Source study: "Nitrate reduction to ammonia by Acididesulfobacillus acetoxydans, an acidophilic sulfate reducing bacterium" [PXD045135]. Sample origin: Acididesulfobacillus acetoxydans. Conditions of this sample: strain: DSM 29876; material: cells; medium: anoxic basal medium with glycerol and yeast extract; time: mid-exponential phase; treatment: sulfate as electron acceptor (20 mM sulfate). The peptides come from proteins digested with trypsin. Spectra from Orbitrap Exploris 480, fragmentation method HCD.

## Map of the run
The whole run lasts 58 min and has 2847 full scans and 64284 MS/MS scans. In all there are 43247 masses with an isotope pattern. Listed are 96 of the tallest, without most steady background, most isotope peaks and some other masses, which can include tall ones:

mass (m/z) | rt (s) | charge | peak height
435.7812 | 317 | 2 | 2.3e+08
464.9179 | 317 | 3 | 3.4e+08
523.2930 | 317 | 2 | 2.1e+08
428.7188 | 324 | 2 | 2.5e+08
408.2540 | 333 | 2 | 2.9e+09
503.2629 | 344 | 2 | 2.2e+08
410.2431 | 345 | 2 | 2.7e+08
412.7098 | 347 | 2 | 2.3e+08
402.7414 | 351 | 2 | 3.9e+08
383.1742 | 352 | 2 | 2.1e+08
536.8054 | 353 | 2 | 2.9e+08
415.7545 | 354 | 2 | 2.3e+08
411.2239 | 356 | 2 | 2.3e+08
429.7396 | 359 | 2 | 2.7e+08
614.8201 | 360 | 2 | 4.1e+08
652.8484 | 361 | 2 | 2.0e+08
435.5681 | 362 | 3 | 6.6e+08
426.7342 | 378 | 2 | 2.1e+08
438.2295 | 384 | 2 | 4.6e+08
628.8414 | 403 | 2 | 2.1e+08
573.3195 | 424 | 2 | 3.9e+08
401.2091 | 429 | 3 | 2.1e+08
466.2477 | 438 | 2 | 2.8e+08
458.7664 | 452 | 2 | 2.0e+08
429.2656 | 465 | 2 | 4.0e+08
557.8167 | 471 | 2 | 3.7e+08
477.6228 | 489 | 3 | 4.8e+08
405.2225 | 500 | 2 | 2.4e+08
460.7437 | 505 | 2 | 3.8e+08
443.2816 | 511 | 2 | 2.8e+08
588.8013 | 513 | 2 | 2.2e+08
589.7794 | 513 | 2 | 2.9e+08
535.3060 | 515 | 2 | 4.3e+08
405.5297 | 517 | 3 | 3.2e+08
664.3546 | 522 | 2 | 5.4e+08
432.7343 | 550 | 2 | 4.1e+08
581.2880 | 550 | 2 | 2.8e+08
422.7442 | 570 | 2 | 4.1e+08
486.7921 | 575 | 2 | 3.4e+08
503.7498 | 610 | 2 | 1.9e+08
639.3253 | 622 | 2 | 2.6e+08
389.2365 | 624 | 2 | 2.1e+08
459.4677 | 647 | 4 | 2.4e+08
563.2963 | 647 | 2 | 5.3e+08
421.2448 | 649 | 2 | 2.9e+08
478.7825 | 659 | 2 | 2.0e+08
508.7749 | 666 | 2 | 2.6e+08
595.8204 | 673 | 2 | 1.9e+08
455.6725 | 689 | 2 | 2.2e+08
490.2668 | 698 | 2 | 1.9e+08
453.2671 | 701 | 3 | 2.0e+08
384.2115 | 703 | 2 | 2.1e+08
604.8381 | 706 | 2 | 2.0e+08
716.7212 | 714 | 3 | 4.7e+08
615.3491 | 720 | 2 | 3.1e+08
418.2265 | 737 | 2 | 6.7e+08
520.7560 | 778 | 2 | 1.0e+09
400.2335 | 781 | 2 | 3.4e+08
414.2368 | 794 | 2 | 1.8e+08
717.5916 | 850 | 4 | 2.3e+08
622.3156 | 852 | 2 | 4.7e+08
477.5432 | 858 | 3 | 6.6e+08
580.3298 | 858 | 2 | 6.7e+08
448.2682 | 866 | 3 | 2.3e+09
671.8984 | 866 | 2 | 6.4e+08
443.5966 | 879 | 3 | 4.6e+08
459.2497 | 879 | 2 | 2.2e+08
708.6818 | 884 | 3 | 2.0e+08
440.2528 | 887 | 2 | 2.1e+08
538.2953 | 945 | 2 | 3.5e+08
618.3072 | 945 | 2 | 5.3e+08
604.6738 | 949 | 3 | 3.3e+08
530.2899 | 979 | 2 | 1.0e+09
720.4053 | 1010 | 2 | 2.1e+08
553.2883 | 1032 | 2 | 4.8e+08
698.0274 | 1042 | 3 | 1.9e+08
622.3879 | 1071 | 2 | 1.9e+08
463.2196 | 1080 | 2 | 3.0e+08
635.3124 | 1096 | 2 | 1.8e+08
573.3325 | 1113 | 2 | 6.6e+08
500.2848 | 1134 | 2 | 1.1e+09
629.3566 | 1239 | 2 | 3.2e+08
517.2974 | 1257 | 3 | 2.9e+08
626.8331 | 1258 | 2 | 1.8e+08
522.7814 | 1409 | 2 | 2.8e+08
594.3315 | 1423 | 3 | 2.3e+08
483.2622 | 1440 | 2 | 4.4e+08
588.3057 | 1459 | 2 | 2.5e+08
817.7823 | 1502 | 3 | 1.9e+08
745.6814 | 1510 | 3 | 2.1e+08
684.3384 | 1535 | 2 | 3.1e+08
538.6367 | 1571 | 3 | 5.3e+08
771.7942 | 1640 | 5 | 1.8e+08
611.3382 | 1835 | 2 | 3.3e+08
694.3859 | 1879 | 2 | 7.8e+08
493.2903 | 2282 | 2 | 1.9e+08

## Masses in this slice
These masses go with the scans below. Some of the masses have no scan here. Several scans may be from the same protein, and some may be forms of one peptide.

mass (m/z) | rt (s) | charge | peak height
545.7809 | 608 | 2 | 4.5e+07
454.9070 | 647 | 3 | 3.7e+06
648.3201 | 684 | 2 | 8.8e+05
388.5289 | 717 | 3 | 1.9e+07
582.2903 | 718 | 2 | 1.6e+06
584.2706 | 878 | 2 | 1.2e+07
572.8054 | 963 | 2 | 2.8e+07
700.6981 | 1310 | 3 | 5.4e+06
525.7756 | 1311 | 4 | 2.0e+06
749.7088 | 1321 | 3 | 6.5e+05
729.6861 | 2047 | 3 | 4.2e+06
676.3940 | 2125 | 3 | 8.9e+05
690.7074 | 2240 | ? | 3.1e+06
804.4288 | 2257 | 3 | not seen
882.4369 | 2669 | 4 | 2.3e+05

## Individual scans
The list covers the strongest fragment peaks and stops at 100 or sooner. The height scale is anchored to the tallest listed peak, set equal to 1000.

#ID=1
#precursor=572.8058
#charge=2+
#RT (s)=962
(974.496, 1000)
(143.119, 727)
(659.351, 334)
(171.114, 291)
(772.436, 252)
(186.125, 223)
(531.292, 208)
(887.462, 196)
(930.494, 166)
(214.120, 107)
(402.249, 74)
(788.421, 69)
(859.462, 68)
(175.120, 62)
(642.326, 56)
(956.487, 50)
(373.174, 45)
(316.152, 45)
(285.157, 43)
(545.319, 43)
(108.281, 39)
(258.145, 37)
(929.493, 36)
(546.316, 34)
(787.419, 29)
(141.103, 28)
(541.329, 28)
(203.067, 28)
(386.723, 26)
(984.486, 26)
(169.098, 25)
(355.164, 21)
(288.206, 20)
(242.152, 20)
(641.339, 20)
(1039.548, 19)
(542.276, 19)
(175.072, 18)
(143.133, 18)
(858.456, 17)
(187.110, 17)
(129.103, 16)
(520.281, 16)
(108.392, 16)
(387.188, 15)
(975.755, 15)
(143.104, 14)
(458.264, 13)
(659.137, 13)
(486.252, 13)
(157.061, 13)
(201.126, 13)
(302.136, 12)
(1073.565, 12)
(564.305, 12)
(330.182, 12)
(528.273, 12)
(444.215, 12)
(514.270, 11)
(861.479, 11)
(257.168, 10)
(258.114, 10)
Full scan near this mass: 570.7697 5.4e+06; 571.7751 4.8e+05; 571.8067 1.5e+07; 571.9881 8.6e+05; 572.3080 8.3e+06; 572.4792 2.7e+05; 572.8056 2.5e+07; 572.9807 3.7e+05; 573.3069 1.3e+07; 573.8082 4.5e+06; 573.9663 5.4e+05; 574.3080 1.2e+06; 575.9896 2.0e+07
Best hit: AVSDLQENLR (99%)
Fragment ions: a2 at 143.119, int(VS-18) at 169.098, b2 at 171.114, int(SD-28) at 175.072, y1 at 175.120, int(VS) at 187.110, int(SD) at 203.067, int(LQ) at 242.152, b3 at 258.145, y2 at 288.206, int(VSD) at 302.136, int(SDL) at 316.152, y5^2 at 330.182, b4-18 at 355.164, b4 at 373.174, y6^2 at 386.723, y3 at 402.249, int(SDLQ) at 444.215, y4-17 at 514.270, y4 at 531.292, y5-18 at 641.339, y5-17 at 642.326, y5 at 659.351, y6 at 772.436, y7 at 887.462, y8-18 at 956.487, y8 at 974.496, y9 at 1073.565

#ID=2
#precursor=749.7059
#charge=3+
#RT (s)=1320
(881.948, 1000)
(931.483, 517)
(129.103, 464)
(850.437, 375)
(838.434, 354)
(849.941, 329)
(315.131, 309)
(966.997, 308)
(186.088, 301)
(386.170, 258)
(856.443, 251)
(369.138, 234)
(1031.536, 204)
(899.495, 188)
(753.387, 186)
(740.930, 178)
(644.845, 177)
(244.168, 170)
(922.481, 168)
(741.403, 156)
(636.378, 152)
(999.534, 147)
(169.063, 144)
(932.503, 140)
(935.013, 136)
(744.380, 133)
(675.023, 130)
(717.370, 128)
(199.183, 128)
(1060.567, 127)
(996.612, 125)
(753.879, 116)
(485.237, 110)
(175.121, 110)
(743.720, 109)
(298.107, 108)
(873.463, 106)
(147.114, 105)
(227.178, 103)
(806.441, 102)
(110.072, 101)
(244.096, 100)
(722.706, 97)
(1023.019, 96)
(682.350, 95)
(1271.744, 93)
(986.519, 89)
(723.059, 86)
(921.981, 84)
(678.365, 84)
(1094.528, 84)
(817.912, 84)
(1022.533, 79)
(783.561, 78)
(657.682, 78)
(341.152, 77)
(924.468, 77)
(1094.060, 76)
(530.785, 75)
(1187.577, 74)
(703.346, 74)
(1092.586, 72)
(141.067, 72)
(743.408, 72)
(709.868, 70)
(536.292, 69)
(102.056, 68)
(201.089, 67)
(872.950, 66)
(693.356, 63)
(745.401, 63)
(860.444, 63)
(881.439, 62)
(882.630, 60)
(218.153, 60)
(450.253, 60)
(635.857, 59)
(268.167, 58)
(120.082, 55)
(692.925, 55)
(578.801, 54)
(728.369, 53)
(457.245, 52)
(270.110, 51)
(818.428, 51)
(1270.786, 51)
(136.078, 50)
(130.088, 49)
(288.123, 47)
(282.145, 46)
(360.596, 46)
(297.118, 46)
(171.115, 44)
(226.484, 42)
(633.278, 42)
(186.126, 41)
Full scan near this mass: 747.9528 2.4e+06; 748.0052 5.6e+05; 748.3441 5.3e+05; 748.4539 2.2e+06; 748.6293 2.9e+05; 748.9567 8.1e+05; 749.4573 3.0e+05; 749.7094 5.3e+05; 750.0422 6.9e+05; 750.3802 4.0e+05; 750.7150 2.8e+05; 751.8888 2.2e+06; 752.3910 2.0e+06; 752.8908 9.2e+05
Best hit: ANEAVSGLSSRDPLGDIDRM(ox)K (90%)
Fragment ions: imm(E) at 102.056, y1-18 at 129.103, y1-17 at 130.088, y1 at 147.114, b2-17 at 169.063, b2 at 186.088, int(PLG) at 268.167, b3-18 at 297.118, b3-17 at 298.107, b3 at 315.131, b4-17 at 369.138, b4 at 386.170, y3 at 450.253, a5 at 457.245, b5 at 485.237, y9^2 at 530.785, y5 at 678.365, y12^2 at 709.868, prec-18^3 at 743.720, y13-18^2 at 744.380, y13^2 at 753.387, y15^2 at 838.434, y16-18^2 at 872.950, y16^2 at 881.948, y8-64 at 899.495, y17-18^2 at 922.481, y17^2 at 931.483, y18^2 at 966.997, y19-18^2 at 1022.533, y19-17^2 at 1023.019, y19^2 at 1031.536, y9 at 1060.567, b12 at 1187.577

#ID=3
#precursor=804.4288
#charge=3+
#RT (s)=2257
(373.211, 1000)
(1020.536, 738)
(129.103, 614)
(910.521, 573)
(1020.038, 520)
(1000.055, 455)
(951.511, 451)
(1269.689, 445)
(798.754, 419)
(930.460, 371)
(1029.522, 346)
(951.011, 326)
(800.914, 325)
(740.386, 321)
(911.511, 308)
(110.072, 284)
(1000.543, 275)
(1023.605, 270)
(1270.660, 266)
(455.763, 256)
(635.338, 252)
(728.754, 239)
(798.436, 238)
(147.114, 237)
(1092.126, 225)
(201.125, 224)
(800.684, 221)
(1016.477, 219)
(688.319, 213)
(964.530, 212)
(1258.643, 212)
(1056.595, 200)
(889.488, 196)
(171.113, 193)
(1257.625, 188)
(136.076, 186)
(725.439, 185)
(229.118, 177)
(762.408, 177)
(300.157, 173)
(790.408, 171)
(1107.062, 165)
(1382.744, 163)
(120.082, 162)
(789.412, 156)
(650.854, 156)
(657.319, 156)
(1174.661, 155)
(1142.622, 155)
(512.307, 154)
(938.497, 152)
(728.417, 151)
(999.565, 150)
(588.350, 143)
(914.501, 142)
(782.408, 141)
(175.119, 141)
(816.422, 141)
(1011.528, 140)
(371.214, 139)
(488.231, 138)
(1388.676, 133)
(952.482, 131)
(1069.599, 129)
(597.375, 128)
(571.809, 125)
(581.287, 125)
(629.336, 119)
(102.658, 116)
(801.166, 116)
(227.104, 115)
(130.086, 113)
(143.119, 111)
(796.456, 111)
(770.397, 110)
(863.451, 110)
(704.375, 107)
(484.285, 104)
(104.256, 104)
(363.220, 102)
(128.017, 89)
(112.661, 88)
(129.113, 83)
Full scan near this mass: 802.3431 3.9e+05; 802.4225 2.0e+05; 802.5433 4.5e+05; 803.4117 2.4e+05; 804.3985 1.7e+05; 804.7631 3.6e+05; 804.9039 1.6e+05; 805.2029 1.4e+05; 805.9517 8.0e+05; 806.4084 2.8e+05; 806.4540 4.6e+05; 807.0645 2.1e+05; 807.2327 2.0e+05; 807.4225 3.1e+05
Best hit: VRDLLQANIMDIVNKAEDPEK (99%)
Fragment ions: y1-18 at 129.103, imm(R) at 129.113, y1-17 at 130.086, y1 at 147.114, b6^2 at 363.220, y3 at 373.211, b8^2 at 455.763, b4 at 484.285, y4 at 488.231, b9^2 at 512.307, y10^2 at 571.809, b5 at 597.375, b11^2 at 635.338, y6 at 688.319, b6 at 725.439, b14-18^2 at 789.412, b7 at 796.456, b14^2 at 798.436, prec-17^3 at 798.754, y7 at 816.422, b16-17^2 at 889.488, b8 at 910.521, y8 at 930.460, y9-18 at 1011.528, b18^2 at 1020.038, b18^2+i at 1020.536, b9 at 1023.605, y9 at 1029.522, y10 at 1142.622, y11 at 1257.625, b11 at 1269.689, b12 at 1382.744, y12 at 1388.676

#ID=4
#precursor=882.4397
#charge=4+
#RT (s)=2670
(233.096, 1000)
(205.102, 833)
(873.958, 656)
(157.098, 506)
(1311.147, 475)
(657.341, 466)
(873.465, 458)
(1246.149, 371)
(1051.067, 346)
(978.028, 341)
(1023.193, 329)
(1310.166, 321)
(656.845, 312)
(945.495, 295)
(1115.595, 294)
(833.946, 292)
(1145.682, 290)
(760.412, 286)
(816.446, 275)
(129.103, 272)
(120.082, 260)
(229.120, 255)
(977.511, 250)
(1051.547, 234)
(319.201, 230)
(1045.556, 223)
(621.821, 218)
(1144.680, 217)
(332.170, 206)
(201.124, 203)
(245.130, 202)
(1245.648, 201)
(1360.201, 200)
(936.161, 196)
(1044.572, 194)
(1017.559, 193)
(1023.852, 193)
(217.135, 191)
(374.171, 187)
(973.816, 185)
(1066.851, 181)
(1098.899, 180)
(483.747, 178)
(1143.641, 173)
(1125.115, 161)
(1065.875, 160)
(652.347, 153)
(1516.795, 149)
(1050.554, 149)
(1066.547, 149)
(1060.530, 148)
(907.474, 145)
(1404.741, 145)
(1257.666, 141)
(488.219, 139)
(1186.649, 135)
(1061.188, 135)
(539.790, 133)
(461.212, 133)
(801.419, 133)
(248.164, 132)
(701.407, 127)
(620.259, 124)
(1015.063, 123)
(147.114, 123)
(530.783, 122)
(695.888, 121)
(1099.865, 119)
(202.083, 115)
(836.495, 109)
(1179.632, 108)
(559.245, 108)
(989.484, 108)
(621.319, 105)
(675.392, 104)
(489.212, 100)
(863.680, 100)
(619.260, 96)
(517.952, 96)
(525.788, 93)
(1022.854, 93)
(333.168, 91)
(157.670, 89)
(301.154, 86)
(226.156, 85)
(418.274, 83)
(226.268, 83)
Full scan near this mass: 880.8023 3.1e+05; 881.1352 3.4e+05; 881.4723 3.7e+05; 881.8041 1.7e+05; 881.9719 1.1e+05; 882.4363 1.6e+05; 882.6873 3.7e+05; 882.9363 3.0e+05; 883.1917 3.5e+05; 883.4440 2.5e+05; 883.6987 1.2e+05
Best hit: TMVEFNSVEDQFADLEKGKTAAAVEDELAQLK (99%)
Fragment ions: imm(F) at 120.082, y1-18 at 129.103, y1 at 147.114, a2 at 205.102, b2 at 233.096, int(NSV) at 301.154, b3 at 332.170, b4 at 461.212, y6 at 701.407, y7 at 816.446, y8 at 945.495, y27^3 at 973.816, y19^2 at 1015.063, y28^3 at 1022.854, y28^3+i at 1023.193, y9 at 1044.572, y20^2 at 1050.554, y29^3 at 1065.875, y30^3 at 1098.899, y10 at 1115.595, y22-17^2 at 1179.632, y11 at 1186.649, y23^2 at 1245.648, y23^2+i at 1246.149, y12 at 1257.666, y24^2 at 1310.166

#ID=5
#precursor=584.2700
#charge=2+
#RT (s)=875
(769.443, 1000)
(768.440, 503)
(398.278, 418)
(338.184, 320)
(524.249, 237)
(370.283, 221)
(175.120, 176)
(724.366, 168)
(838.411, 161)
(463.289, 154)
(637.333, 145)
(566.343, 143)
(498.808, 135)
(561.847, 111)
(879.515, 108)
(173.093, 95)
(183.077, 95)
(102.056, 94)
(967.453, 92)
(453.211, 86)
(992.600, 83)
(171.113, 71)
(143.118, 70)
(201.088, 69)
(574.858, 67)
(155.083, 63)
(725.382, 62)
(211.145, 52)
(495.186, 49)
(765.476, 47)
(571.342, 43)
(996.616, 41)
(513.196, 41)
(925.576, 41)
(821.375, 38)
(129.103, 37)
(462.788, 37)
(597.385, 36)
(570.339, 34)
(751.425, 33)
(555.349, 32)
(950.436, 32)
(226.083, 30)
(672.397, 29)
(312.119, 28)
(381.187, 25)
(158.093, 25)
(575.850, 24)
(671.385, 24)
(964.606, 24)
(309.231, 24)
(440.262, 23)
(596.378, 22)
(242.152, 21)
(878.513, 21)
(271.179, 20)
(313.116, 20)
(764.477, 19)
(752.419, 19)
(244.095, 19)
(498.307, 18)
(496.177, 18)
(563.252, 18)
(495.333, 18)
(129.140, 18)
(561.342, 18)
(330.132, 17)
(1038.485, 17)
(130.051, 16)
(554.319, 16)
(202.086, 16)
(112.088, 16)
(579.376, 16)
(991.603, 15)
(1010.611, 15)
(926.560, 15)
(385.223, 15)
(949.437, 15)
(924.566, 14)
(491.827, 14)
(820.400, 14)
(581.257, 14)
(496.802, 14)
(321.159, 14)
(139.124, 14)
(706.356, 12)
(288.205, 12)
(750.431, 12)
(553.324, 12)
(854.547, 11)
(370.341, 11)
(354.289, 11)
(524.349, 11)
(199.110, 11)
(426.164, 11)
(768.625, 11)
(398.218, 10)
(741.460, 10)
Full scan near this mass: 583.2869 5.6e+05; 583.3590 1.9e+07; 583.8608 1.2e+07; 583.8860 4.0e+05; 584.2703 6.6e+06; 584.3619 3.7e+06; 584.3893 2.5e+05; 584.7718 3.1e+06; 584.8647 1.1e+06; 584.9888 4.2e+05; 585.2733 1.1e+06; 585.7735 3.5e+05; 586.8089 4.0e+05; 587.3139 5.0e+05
Best hit: EAENSLADYR (99%)
Fragment ions: a1 at 102.056, imm(R-17) at 112.088, y1-17 at 158.093, a2 at 173.093, y1 at 175.120, b2-18 at 183.077, b2 at 201.088, b3-18 at 312.119, y2-17 at 321.159, b3 at 330.132, y2 at 338.184, b4-18 at 426.164, y3 at 453.211, b5-18 at 513.196, y4 at 524.249, y5 at 637.333, y6-18 at 706.356, y6 at 724.366, y7-18 at 820.400, y7-17 at 821.375, y7 at 838.411, y8-18 at 949.437, y8 at 967.453, y9 at 1038.485

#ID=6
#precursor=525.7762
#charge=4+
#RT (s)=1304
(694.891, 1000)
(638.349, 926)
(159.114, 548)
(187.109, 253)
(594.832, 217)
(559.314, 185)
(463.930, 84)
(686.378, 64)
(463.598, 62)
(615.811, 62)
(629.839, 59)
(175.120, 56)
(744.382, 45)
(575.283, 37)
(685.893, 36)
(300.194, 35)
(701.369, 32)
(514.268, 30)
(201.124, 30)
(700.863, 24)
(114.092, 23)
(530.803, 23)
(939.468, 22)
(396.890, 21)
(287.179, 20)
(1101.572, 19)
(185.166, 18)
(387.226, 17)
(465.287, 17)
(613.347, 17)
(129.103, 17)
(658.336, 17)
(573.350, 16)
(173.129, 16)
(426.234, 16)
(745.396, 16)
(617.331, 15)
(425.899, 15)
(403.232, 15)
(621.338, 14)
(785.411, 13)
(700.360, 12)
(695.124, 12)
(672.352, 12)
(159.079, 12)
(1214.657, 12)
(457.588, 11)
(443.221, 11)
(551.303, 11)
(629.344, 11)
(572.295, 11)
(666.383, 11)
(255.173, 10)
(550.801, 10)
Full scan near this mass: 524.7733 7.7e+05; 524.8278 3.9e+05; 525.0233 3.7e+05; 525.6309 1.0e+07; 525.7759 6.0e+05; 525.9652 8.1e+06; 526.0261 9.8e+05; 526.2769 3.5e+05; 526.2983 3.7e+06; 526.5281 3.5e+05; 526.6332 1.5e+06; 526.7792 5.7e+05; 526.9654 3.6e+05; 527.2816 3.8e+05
Best hit: KANEAVSGLSSRDPLGDIDR (90%)
Fragment ions: y1 at 175.120, y3 at 403.232, b4 at 443.221, b5 at 514.268, y10^2 at 572.295, y5 at 575.283, y11^2 at 615.811, b13^2 at 658.336, y12^2 at 672.352, b7 at 700.360, y13^2 at 700.863, y13^2+i at 701.369, y14^2 at 744.382, y7 at 785.411
Likely interfering peptide: SVISAGMVKELRER, charge 3, m/z 525.63; its peaks: b2 at 187.109, b3 at 300.194, b4 at 387.226, y4 at 573.350, b8 at 745.396

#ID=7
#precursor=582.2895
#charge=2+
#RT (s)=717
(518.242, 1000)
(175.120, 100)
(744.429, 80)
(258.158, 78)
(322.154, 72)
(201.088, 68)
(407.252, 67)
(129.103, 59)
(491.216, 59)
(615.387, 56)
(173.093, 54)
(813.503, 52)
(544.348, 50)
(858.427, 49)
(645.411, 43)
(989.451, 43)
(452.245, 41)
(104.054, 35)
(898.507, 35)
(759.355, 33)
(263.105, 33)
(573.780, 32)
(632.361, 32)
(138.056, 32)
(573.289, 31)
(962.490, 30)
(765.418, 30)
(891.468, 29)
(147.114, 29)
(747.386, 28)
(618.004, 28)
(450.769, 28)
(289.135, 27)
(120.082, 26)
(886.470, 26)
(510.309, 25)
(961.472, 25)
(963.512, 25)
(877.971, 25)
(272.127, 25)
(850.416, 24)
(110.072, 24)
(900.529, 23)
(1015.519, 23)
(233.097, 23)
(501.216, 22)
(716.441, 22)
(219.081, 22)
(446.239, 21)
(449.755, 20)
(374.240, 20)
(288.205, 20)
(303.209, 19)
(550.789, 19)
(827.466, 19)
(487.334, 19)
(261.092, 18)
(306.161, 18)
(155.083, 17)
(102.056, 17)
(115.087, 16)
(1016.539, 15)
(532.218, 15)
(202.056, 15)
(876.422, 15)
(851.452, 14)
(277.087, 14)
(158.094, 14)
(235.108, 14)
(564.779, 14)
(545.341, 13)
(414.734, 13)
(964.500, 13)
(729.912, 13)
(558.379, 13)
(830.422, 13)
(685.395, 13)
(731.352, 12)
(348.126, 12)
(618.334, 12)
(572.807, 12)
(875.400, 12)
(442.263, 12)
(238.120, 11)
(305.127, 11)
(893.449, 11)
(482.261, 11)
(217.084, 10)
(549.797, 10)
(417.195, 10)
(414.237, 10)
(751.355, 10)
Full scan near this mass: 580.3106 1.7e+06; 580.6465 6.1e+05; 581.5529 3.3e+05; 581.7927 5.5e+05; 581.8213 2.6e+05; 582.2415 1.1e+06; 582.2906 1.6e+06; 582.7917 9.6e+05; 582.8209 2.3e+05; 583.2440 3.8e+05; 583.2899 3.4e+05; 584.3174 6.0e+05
Best hit: MERDNLVMR (99%)
Fragment ions: imm(E) at 102.056, imm(M) at 104.054, y1-17 at 158.094, y1 at 175.120, a2 at 233.097, b2 at 261.092, y2-17 at 289.135, y2 at 306.161, b3 at 417.195, y7^2 at 452.245, b4 at 532.218, prec-18^2 at 573.289, prec-17^2 at 573.780, y5 at 632.361, a6 at 731.352, y6 at 747.386, b6 at 759.355, a7 at 830.422, b7 at 858.427, y7-17 at 886.470, a8 at 961.472, b8 at 989.451, y8-17 at 1015.519

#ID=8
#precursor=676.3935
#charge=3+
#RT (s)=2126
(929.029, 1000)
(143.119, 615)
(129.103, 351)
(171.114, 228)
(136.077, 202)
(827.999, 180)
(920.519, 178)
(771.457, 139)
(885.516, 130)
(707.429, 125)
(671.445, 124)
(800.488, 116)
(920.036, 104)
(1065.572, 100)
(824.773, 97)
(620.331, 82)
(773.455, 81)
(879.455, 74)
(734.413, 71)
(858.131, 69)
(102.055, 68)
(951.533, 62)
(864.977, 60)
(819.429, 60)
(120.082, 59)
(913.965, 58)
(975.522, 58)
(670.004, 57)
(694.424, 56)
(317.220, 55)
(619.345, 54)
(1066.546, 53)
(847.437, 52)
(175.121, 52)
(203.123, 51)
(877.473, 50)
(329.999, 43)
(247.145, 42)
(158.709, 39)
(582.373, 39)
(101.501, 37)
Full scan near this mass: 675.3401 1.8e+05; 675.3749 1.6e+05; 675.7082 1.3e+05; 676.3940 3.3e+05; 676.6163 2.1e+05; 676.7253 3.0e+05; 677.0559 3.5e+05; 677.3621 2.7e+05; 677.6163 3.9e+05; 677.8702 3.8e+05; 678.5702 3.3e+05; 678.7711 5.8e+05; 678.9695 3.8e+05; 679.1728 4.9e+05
Relative to scan 1, the neutral mass is about 882.56 Da heavier. Shared peaks include scan 1's b2. Shifted by that mass, divided by the ion's charge: scan 1's y5^2 to 771.457 (y13^2 here), y6^2 to 827.999 (y14^2 here).
Best hit: AVSDLQENLRLLTEKLGK (90%)
Fragment ions: imm(E) at 102.055, y1-18 at 129.103, a2 at 143.119, b2 at 171.114, y3 at 317.220, y12^2 at 707.429, y13^2 at 771.457, y14^2 at 827.999, y15^2 at 885.516, y16-17^2 at 920.519, y16^2 at 929.029
Likely interfering peptide: KPLLGNAAEGNYEAVVALAK, charge 3, m/z 676.72; its peaks: y7 at 671.445, b7 at 694.424, y8 at 800.488, b10 at 951.533, b11 at 1065.572

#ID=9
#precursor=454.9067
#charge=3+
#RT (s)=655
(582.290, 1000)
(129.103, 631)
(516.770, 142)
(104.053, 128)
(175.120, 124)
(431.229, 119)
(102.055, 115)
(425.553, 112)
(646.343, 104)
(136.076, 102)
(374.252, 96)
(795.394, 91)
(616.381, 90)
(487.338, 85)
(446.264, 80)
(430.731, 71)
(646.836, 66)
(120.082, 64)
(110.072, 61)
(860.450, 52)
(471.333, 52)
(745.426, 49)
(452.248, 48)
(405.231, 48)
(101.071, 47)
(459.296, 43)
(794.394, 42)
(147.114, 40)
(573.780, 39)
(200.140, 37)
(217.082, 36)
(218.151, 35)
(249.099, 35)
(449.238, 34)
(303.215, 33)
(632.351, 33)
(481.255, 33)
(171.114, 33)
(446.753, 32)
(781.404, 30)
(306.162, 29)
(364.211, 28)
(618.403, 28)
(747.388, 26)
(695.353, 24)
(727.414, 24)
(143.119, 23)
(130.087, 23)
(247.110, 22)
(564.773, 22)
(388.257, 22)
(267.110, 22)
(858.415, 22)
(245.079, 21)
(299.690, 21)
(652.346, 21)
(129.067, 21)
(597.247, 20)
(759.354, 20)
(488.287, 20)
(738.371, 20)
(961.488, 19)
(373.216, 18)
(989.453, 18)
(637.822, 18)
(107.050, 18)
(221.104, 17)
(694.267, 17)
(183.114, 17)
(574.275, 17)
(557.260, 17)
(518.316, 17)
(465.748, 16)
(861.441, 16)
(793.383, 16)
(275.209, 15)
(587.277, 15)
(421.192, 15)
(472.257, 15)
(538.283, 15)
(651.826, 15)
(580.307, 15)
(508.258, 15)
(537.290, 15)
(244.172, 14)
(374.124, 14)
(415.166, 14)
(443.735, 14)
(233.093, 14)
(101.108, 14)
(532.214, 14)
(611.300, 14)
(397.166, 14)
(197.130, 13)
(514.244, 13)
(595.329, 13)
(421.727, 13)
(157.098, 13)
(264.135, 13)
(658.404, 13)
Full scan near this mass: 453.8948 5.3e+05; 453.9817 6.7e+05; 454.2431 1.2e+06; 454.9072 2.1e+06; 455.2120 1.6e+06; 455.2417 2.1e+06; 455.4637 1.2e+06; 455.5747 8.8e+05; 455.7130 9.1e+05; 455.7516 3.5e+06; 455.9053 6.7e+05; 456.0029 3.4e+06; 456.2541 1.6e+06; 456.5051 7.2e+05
Against scan 7, the neutral mass is about 199.13 Da heavier. Shared peaks include that scan's y1, y2, y5, y6 and y7^2.
Best hit: AKMERDNLVMR (99%)
Fragment ions: imm(K) at 101.108, imm(E) at 102.055, imm(M) at 104.053, y1 at 175.120, b2-17 at 183.114, b2 at 200.140, y2 at 306.162, y3 at 405.231, y10^3 at 431.229, y7-17^2 at 443.735, y7^2 at 452.248, y8-17^2 at 508.258, y8^2 at 516.770, y4 at 518.316, y9-17^2 at 573.780, y9^2 at 582.290, y5 at 632.351, y10-17^2 at 637.822, y10^2 at 646.343, y6 at 747.388

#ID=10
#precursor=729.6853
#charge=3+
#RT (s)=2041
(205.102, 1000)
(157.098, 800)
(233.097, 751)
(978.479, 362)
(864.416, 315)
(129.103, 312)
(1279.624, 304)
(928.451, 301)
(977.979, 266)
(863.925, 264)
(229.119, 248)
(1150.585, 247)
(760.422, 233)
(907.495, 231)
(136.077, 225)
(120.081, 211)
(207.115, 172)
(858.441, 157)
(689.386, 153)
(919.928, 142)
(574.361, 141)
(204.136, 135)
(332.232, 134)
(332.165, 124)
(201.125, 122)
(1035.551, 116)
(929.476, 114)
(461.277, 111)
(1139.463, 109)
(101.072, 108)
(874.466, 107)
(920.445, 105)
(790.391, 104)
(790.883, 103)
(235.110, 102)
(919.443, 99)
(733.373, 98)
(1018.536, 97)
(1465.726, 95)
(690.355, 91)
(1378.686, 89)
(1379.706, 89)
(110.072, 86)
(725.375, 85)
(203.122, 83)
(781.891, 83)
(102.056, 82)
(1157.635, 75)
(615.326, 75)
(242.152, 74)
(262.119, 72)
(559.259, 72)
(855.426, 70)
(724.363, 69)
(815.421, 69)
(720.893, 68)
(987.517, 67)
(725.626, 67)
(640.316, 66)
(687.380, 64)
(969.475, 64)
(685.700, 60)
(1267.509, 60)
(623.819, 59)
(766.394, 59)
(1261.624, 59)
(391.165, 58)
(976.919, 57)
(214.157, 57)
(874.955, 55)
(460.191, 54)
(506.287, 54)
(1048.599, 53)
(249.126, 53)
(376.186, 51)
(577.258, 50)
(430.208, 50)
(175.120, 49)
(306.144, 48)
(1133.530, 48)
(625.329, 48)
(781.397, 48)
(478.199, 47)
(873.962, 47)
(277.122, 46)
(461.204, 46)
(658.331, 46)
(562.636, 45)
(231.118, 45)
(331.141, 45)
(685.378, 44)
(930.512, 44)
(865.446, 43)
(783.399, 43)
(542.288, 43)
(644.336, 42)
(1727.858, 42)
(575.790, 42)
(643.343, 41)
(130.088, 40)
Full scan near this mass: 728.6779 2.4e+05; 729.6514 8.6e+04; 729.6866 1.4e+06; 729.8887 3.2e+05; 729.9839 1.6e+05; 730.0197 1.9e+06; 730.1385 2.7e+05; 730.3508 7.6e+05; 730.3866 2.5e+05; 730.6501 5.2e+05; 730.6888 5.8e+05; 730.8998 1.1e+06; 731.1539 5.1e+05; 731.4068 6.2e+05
Relative to scan 4, the neutral mass is about 1339.70 Da lighter. The peaks in common include scan 4's b2, b3 and b4. Moved by the same mass, divided by the ion's charge: that scan's y23^2 to 575.790 (y10^2 here), y24^2 to 640.316 (y11^2 here).
Best hit: TMVEFNSVEDQFADLEKGK (99%)
Fragment ions: imm(Q) at 101.072, imm(E) at 102.056, imm(F) at 120.081, y1-18 at 129.103, y1-17 at 130.088, int(VE-28) at 201.125, int(MV-28) at 203.122, y2 at 204.136, a2 at 205.102, int(VE) at 229.119, int(MV) at 231.118, b2 at 233.097, int(EF-28) at 249.126, int(FN) at 262.119, int(EF) at 277.122, b3 at 332.165, y3 at 332.232, int(EFN) at 391.165, b4 at 461.204, y4 at 461.277, int(EFNS) at 478.199, y5 at 574.361, y10^2 at 575.790, y11^2 at 640.316, y6 at 689.386, y13-18^2 at 724.363, y13^2 at 733.373, y7 at 760.422, y14-18^2 at 781.397, y14^2 at 790.391, y15^2 at 863.925, y8 at 907.495, y16-18^2 at 919.443, y16-17^2 at 919.928, y16^2 at 928.451, y17-17^2 at 969.475, y17^2 at 977.979, y17^2+i at 978.479, y9-17 at 1018.536, y9 at 1035.551, y10 at 1150.585, y11-18 at 1261.624, y11 at 1279.624, y12 at 1378.686, y13 at 1465.726

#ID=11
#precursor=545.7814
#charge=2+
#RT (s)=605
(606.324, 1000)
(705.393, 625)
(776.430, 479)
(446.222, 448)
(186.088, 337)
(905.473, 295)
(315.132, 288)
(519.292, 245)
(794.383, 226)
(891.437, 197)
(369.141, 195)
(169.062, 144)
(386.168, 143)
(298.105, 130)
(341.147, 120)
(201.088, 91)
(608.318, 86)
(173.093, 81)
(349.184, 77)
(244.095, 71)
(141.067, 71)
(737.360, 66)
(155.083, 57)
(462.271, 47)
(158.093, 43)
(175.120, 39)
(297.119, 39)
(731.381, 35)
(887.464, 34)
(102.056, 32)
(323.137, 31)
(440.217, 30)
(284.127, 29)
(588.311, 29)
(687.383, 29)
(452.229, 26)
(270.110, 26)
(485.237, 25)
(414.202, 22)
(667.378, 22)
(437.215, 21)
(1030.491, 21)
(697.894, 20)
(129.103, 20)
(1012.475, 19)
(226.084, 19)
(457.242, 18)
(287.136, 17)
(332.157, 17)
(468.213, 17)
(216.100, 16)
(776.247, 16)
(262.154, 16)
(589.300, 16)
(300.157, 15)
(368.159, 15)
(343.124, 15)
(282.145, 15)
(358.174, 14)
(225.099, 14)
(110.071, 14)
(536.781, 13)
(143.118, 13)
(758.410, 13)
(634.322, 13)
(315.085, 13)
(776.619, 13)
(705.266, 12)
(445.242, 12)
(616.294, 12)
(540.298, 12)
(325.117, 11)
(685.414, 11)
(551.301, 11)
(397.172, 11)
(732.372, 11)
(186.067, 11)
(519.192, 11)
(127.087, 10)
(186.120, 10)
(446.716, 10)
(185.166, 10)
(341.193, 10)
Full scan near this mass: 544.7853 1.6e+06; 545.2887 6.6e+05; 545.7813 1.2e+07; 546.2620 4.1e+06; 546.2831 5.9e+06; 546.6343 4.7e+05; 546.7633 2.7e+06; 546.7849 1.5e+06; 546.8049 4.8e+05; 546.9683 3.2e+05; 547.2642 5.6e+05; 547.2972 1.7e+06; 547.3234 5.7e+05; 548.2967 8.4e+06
Relative to scan 2, this peptide measures about 1156.55 Da lighter. Shared peaks include that scan's b2, b3, b4 and b5.
Best hit: ANEAVSGLSSR (99%)
Fragment ions: imm(E) at 102.056, a2 at 158.093, b2-17 at 169.062, y1 at 175.120, b2 at 186.088, int(NE-28) at 216.100, int(NE-18) at 226.084, int(NE) at 244.095, y2 at 262.154, int(EAV-18) at 282.145, a3 at 287.136, b3-18 at 297.119, b3-17 at 298.105, int(EAV) at 300.157, b3 at 315.132, y3-17 at 332.157, y3 at 349.184, a4 at 358.174, b4-18 at 368.159, b4-17 at 369.141, b4 at 386.168, int(NEAV) at 414.202, y4-17 at 445.242, a5 at 457.242, y4 at 462.271, b5-17 at 468.213, b5 at 485.237, y5 at 519.292, prec-18^2 at 536.781, y6-18 at 588.311, y6-17 at 589.300, y6 at 606.324, y7-18 at 687.383, y7 at 705.393, y8 at 776.430, y9-18 at 887.464, y9 at 905.473
Likely interfering peptide: AEPGEGVNYR, charge 2, m/z 546.26; its peaks: b2 at 201.088, y3 at 452.229, y5 at 608.318, y6 at 737.360, y7 at 794.383, y8 at 891.437

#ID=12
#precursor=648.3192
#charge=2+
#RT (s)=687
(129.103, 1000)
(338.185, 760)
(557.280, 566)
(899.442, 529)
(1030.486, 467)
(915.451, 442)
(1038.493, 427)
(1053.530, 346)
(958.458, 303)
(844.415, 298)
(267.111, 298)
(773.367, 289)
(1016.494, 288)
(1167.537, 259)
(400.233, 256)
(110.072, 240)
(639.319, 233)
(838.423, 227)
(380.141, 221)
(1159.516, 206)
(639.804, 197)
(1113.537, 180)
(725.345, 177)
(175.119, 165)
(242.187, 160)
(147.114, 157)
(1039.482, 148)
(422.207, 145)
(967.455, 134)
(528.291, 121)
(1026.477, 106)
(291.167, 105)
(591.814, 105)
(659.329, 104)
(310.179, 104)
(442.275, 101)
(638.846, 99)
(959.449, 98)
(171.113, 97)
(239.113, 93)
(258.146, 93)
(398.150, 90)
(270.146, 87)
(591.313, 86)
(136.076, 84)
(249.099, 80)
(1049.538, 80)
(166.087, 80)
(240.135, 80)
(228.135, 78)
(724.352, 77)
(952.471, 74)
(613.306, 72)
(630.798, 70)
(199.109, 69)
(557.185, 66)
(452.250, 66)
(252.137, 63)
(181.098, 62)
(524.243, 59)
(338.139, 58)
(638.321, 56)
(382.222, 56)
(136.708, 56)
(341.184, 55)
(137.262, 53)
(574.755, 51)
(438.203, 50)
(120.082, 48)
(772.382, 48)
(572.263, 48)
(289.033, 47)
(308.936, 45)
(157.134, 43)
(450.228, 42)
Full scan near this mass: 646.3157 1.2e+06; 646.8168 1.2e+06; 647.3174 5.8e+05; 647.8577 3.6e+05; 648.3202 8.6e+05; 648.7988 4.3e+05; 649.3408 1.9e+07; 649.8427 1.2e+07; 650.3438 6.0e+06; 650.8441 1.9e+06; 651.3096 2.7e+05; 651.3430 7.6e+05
Relative to scan 5, the neutral mass is about 128.10 Da heavier. Shared peaks include scan 5's y1, y2, y4, y6, y8 and y9.
Best hit: KEAENSLADYR (99%)
Fragment ions: imm(Y) at 136.076, y1 at 175.119, b2-18 at 240.135, b2 at 258.146, y2 at 338.185, b8^2 at 422.207, y4 at 524.243, b5 at 572.263, prec-18^2 at 639.319, prec-17^2 at 639.804, y6 at 724.352, b7 at 772.382, b9 at 958.458, y8 at 967.455, y9 at 1038.493, y10 at 1167.537

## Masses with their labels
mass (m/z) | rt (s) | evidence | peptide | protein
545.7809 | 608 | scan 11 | ANEAVSGLSSR | PspA/IM30 family (A0A8S0WGD1)
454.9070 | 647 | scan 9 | AKMERDNLVMR | PspA/IM30 family (A0A8S0WGD1)
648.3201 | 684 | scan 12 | KEAENSLADYR | PspA/IM30 family (A0A8S0WGD1)
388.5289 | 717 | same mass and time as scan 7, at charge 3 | MERDNLVMR | PspA/IM30 family (A0A8S0WGD1)
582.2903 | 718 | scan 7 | MERDNLVMR | PspA/IM30 family (A0A8S0WGD1)
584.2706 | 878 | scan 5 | EAENSLADYR | PspA/IM30 family (A0A8S0WGD1)
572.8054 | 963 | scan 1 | AVSDLQENLR | PspA/IM30 family (A0A8S0WGD1)
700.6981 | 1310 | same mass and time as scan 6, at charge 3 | KANEAVSGLSSRDPLGDIDR | PspA/IM30 family (A0A8S0WGD1)
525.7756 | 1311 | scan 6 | KANEAVSGLSSRDPLGDIDR | PspA/IM30 family (A0A8S0WGD1)
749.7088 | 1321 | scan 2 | ANEAVSGLSSRDPLGDIDRM(ox)K | PspA/IM30 family (A0A8S0WGD1)
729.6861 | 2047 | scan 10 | TMVEFNSVEDQFADLEKGK | PspA/IM30 family (A0A8S0WGD1)
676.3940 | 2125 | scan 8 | AVSDLQENLRLLTEKLGK | PspA/IM30 family (A0A8S0WGD1)
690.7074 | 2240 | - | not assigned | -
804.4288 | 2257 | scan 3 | VRDLLQANIMDIVNKAEDPEK | PspA/IM30 family (A0A8S0WGD1)
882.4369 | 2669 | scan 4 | TMVEFNSVEDQFADLEKGKTAAAVEDELAQLK | PspA/IM30 family (A0A8S0WGD1)

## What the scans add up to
- Scans 1, 2, 3, 4, 5, 6, 7, 8, 9, 10, 11 and 12: 12 peptides of PspA/IM30 family (DEACI_2451, A0A8S0WGD1). These scans cover residues 21-41, 109-119, 128-156, 165-186 and 201-232 of its 239 residues.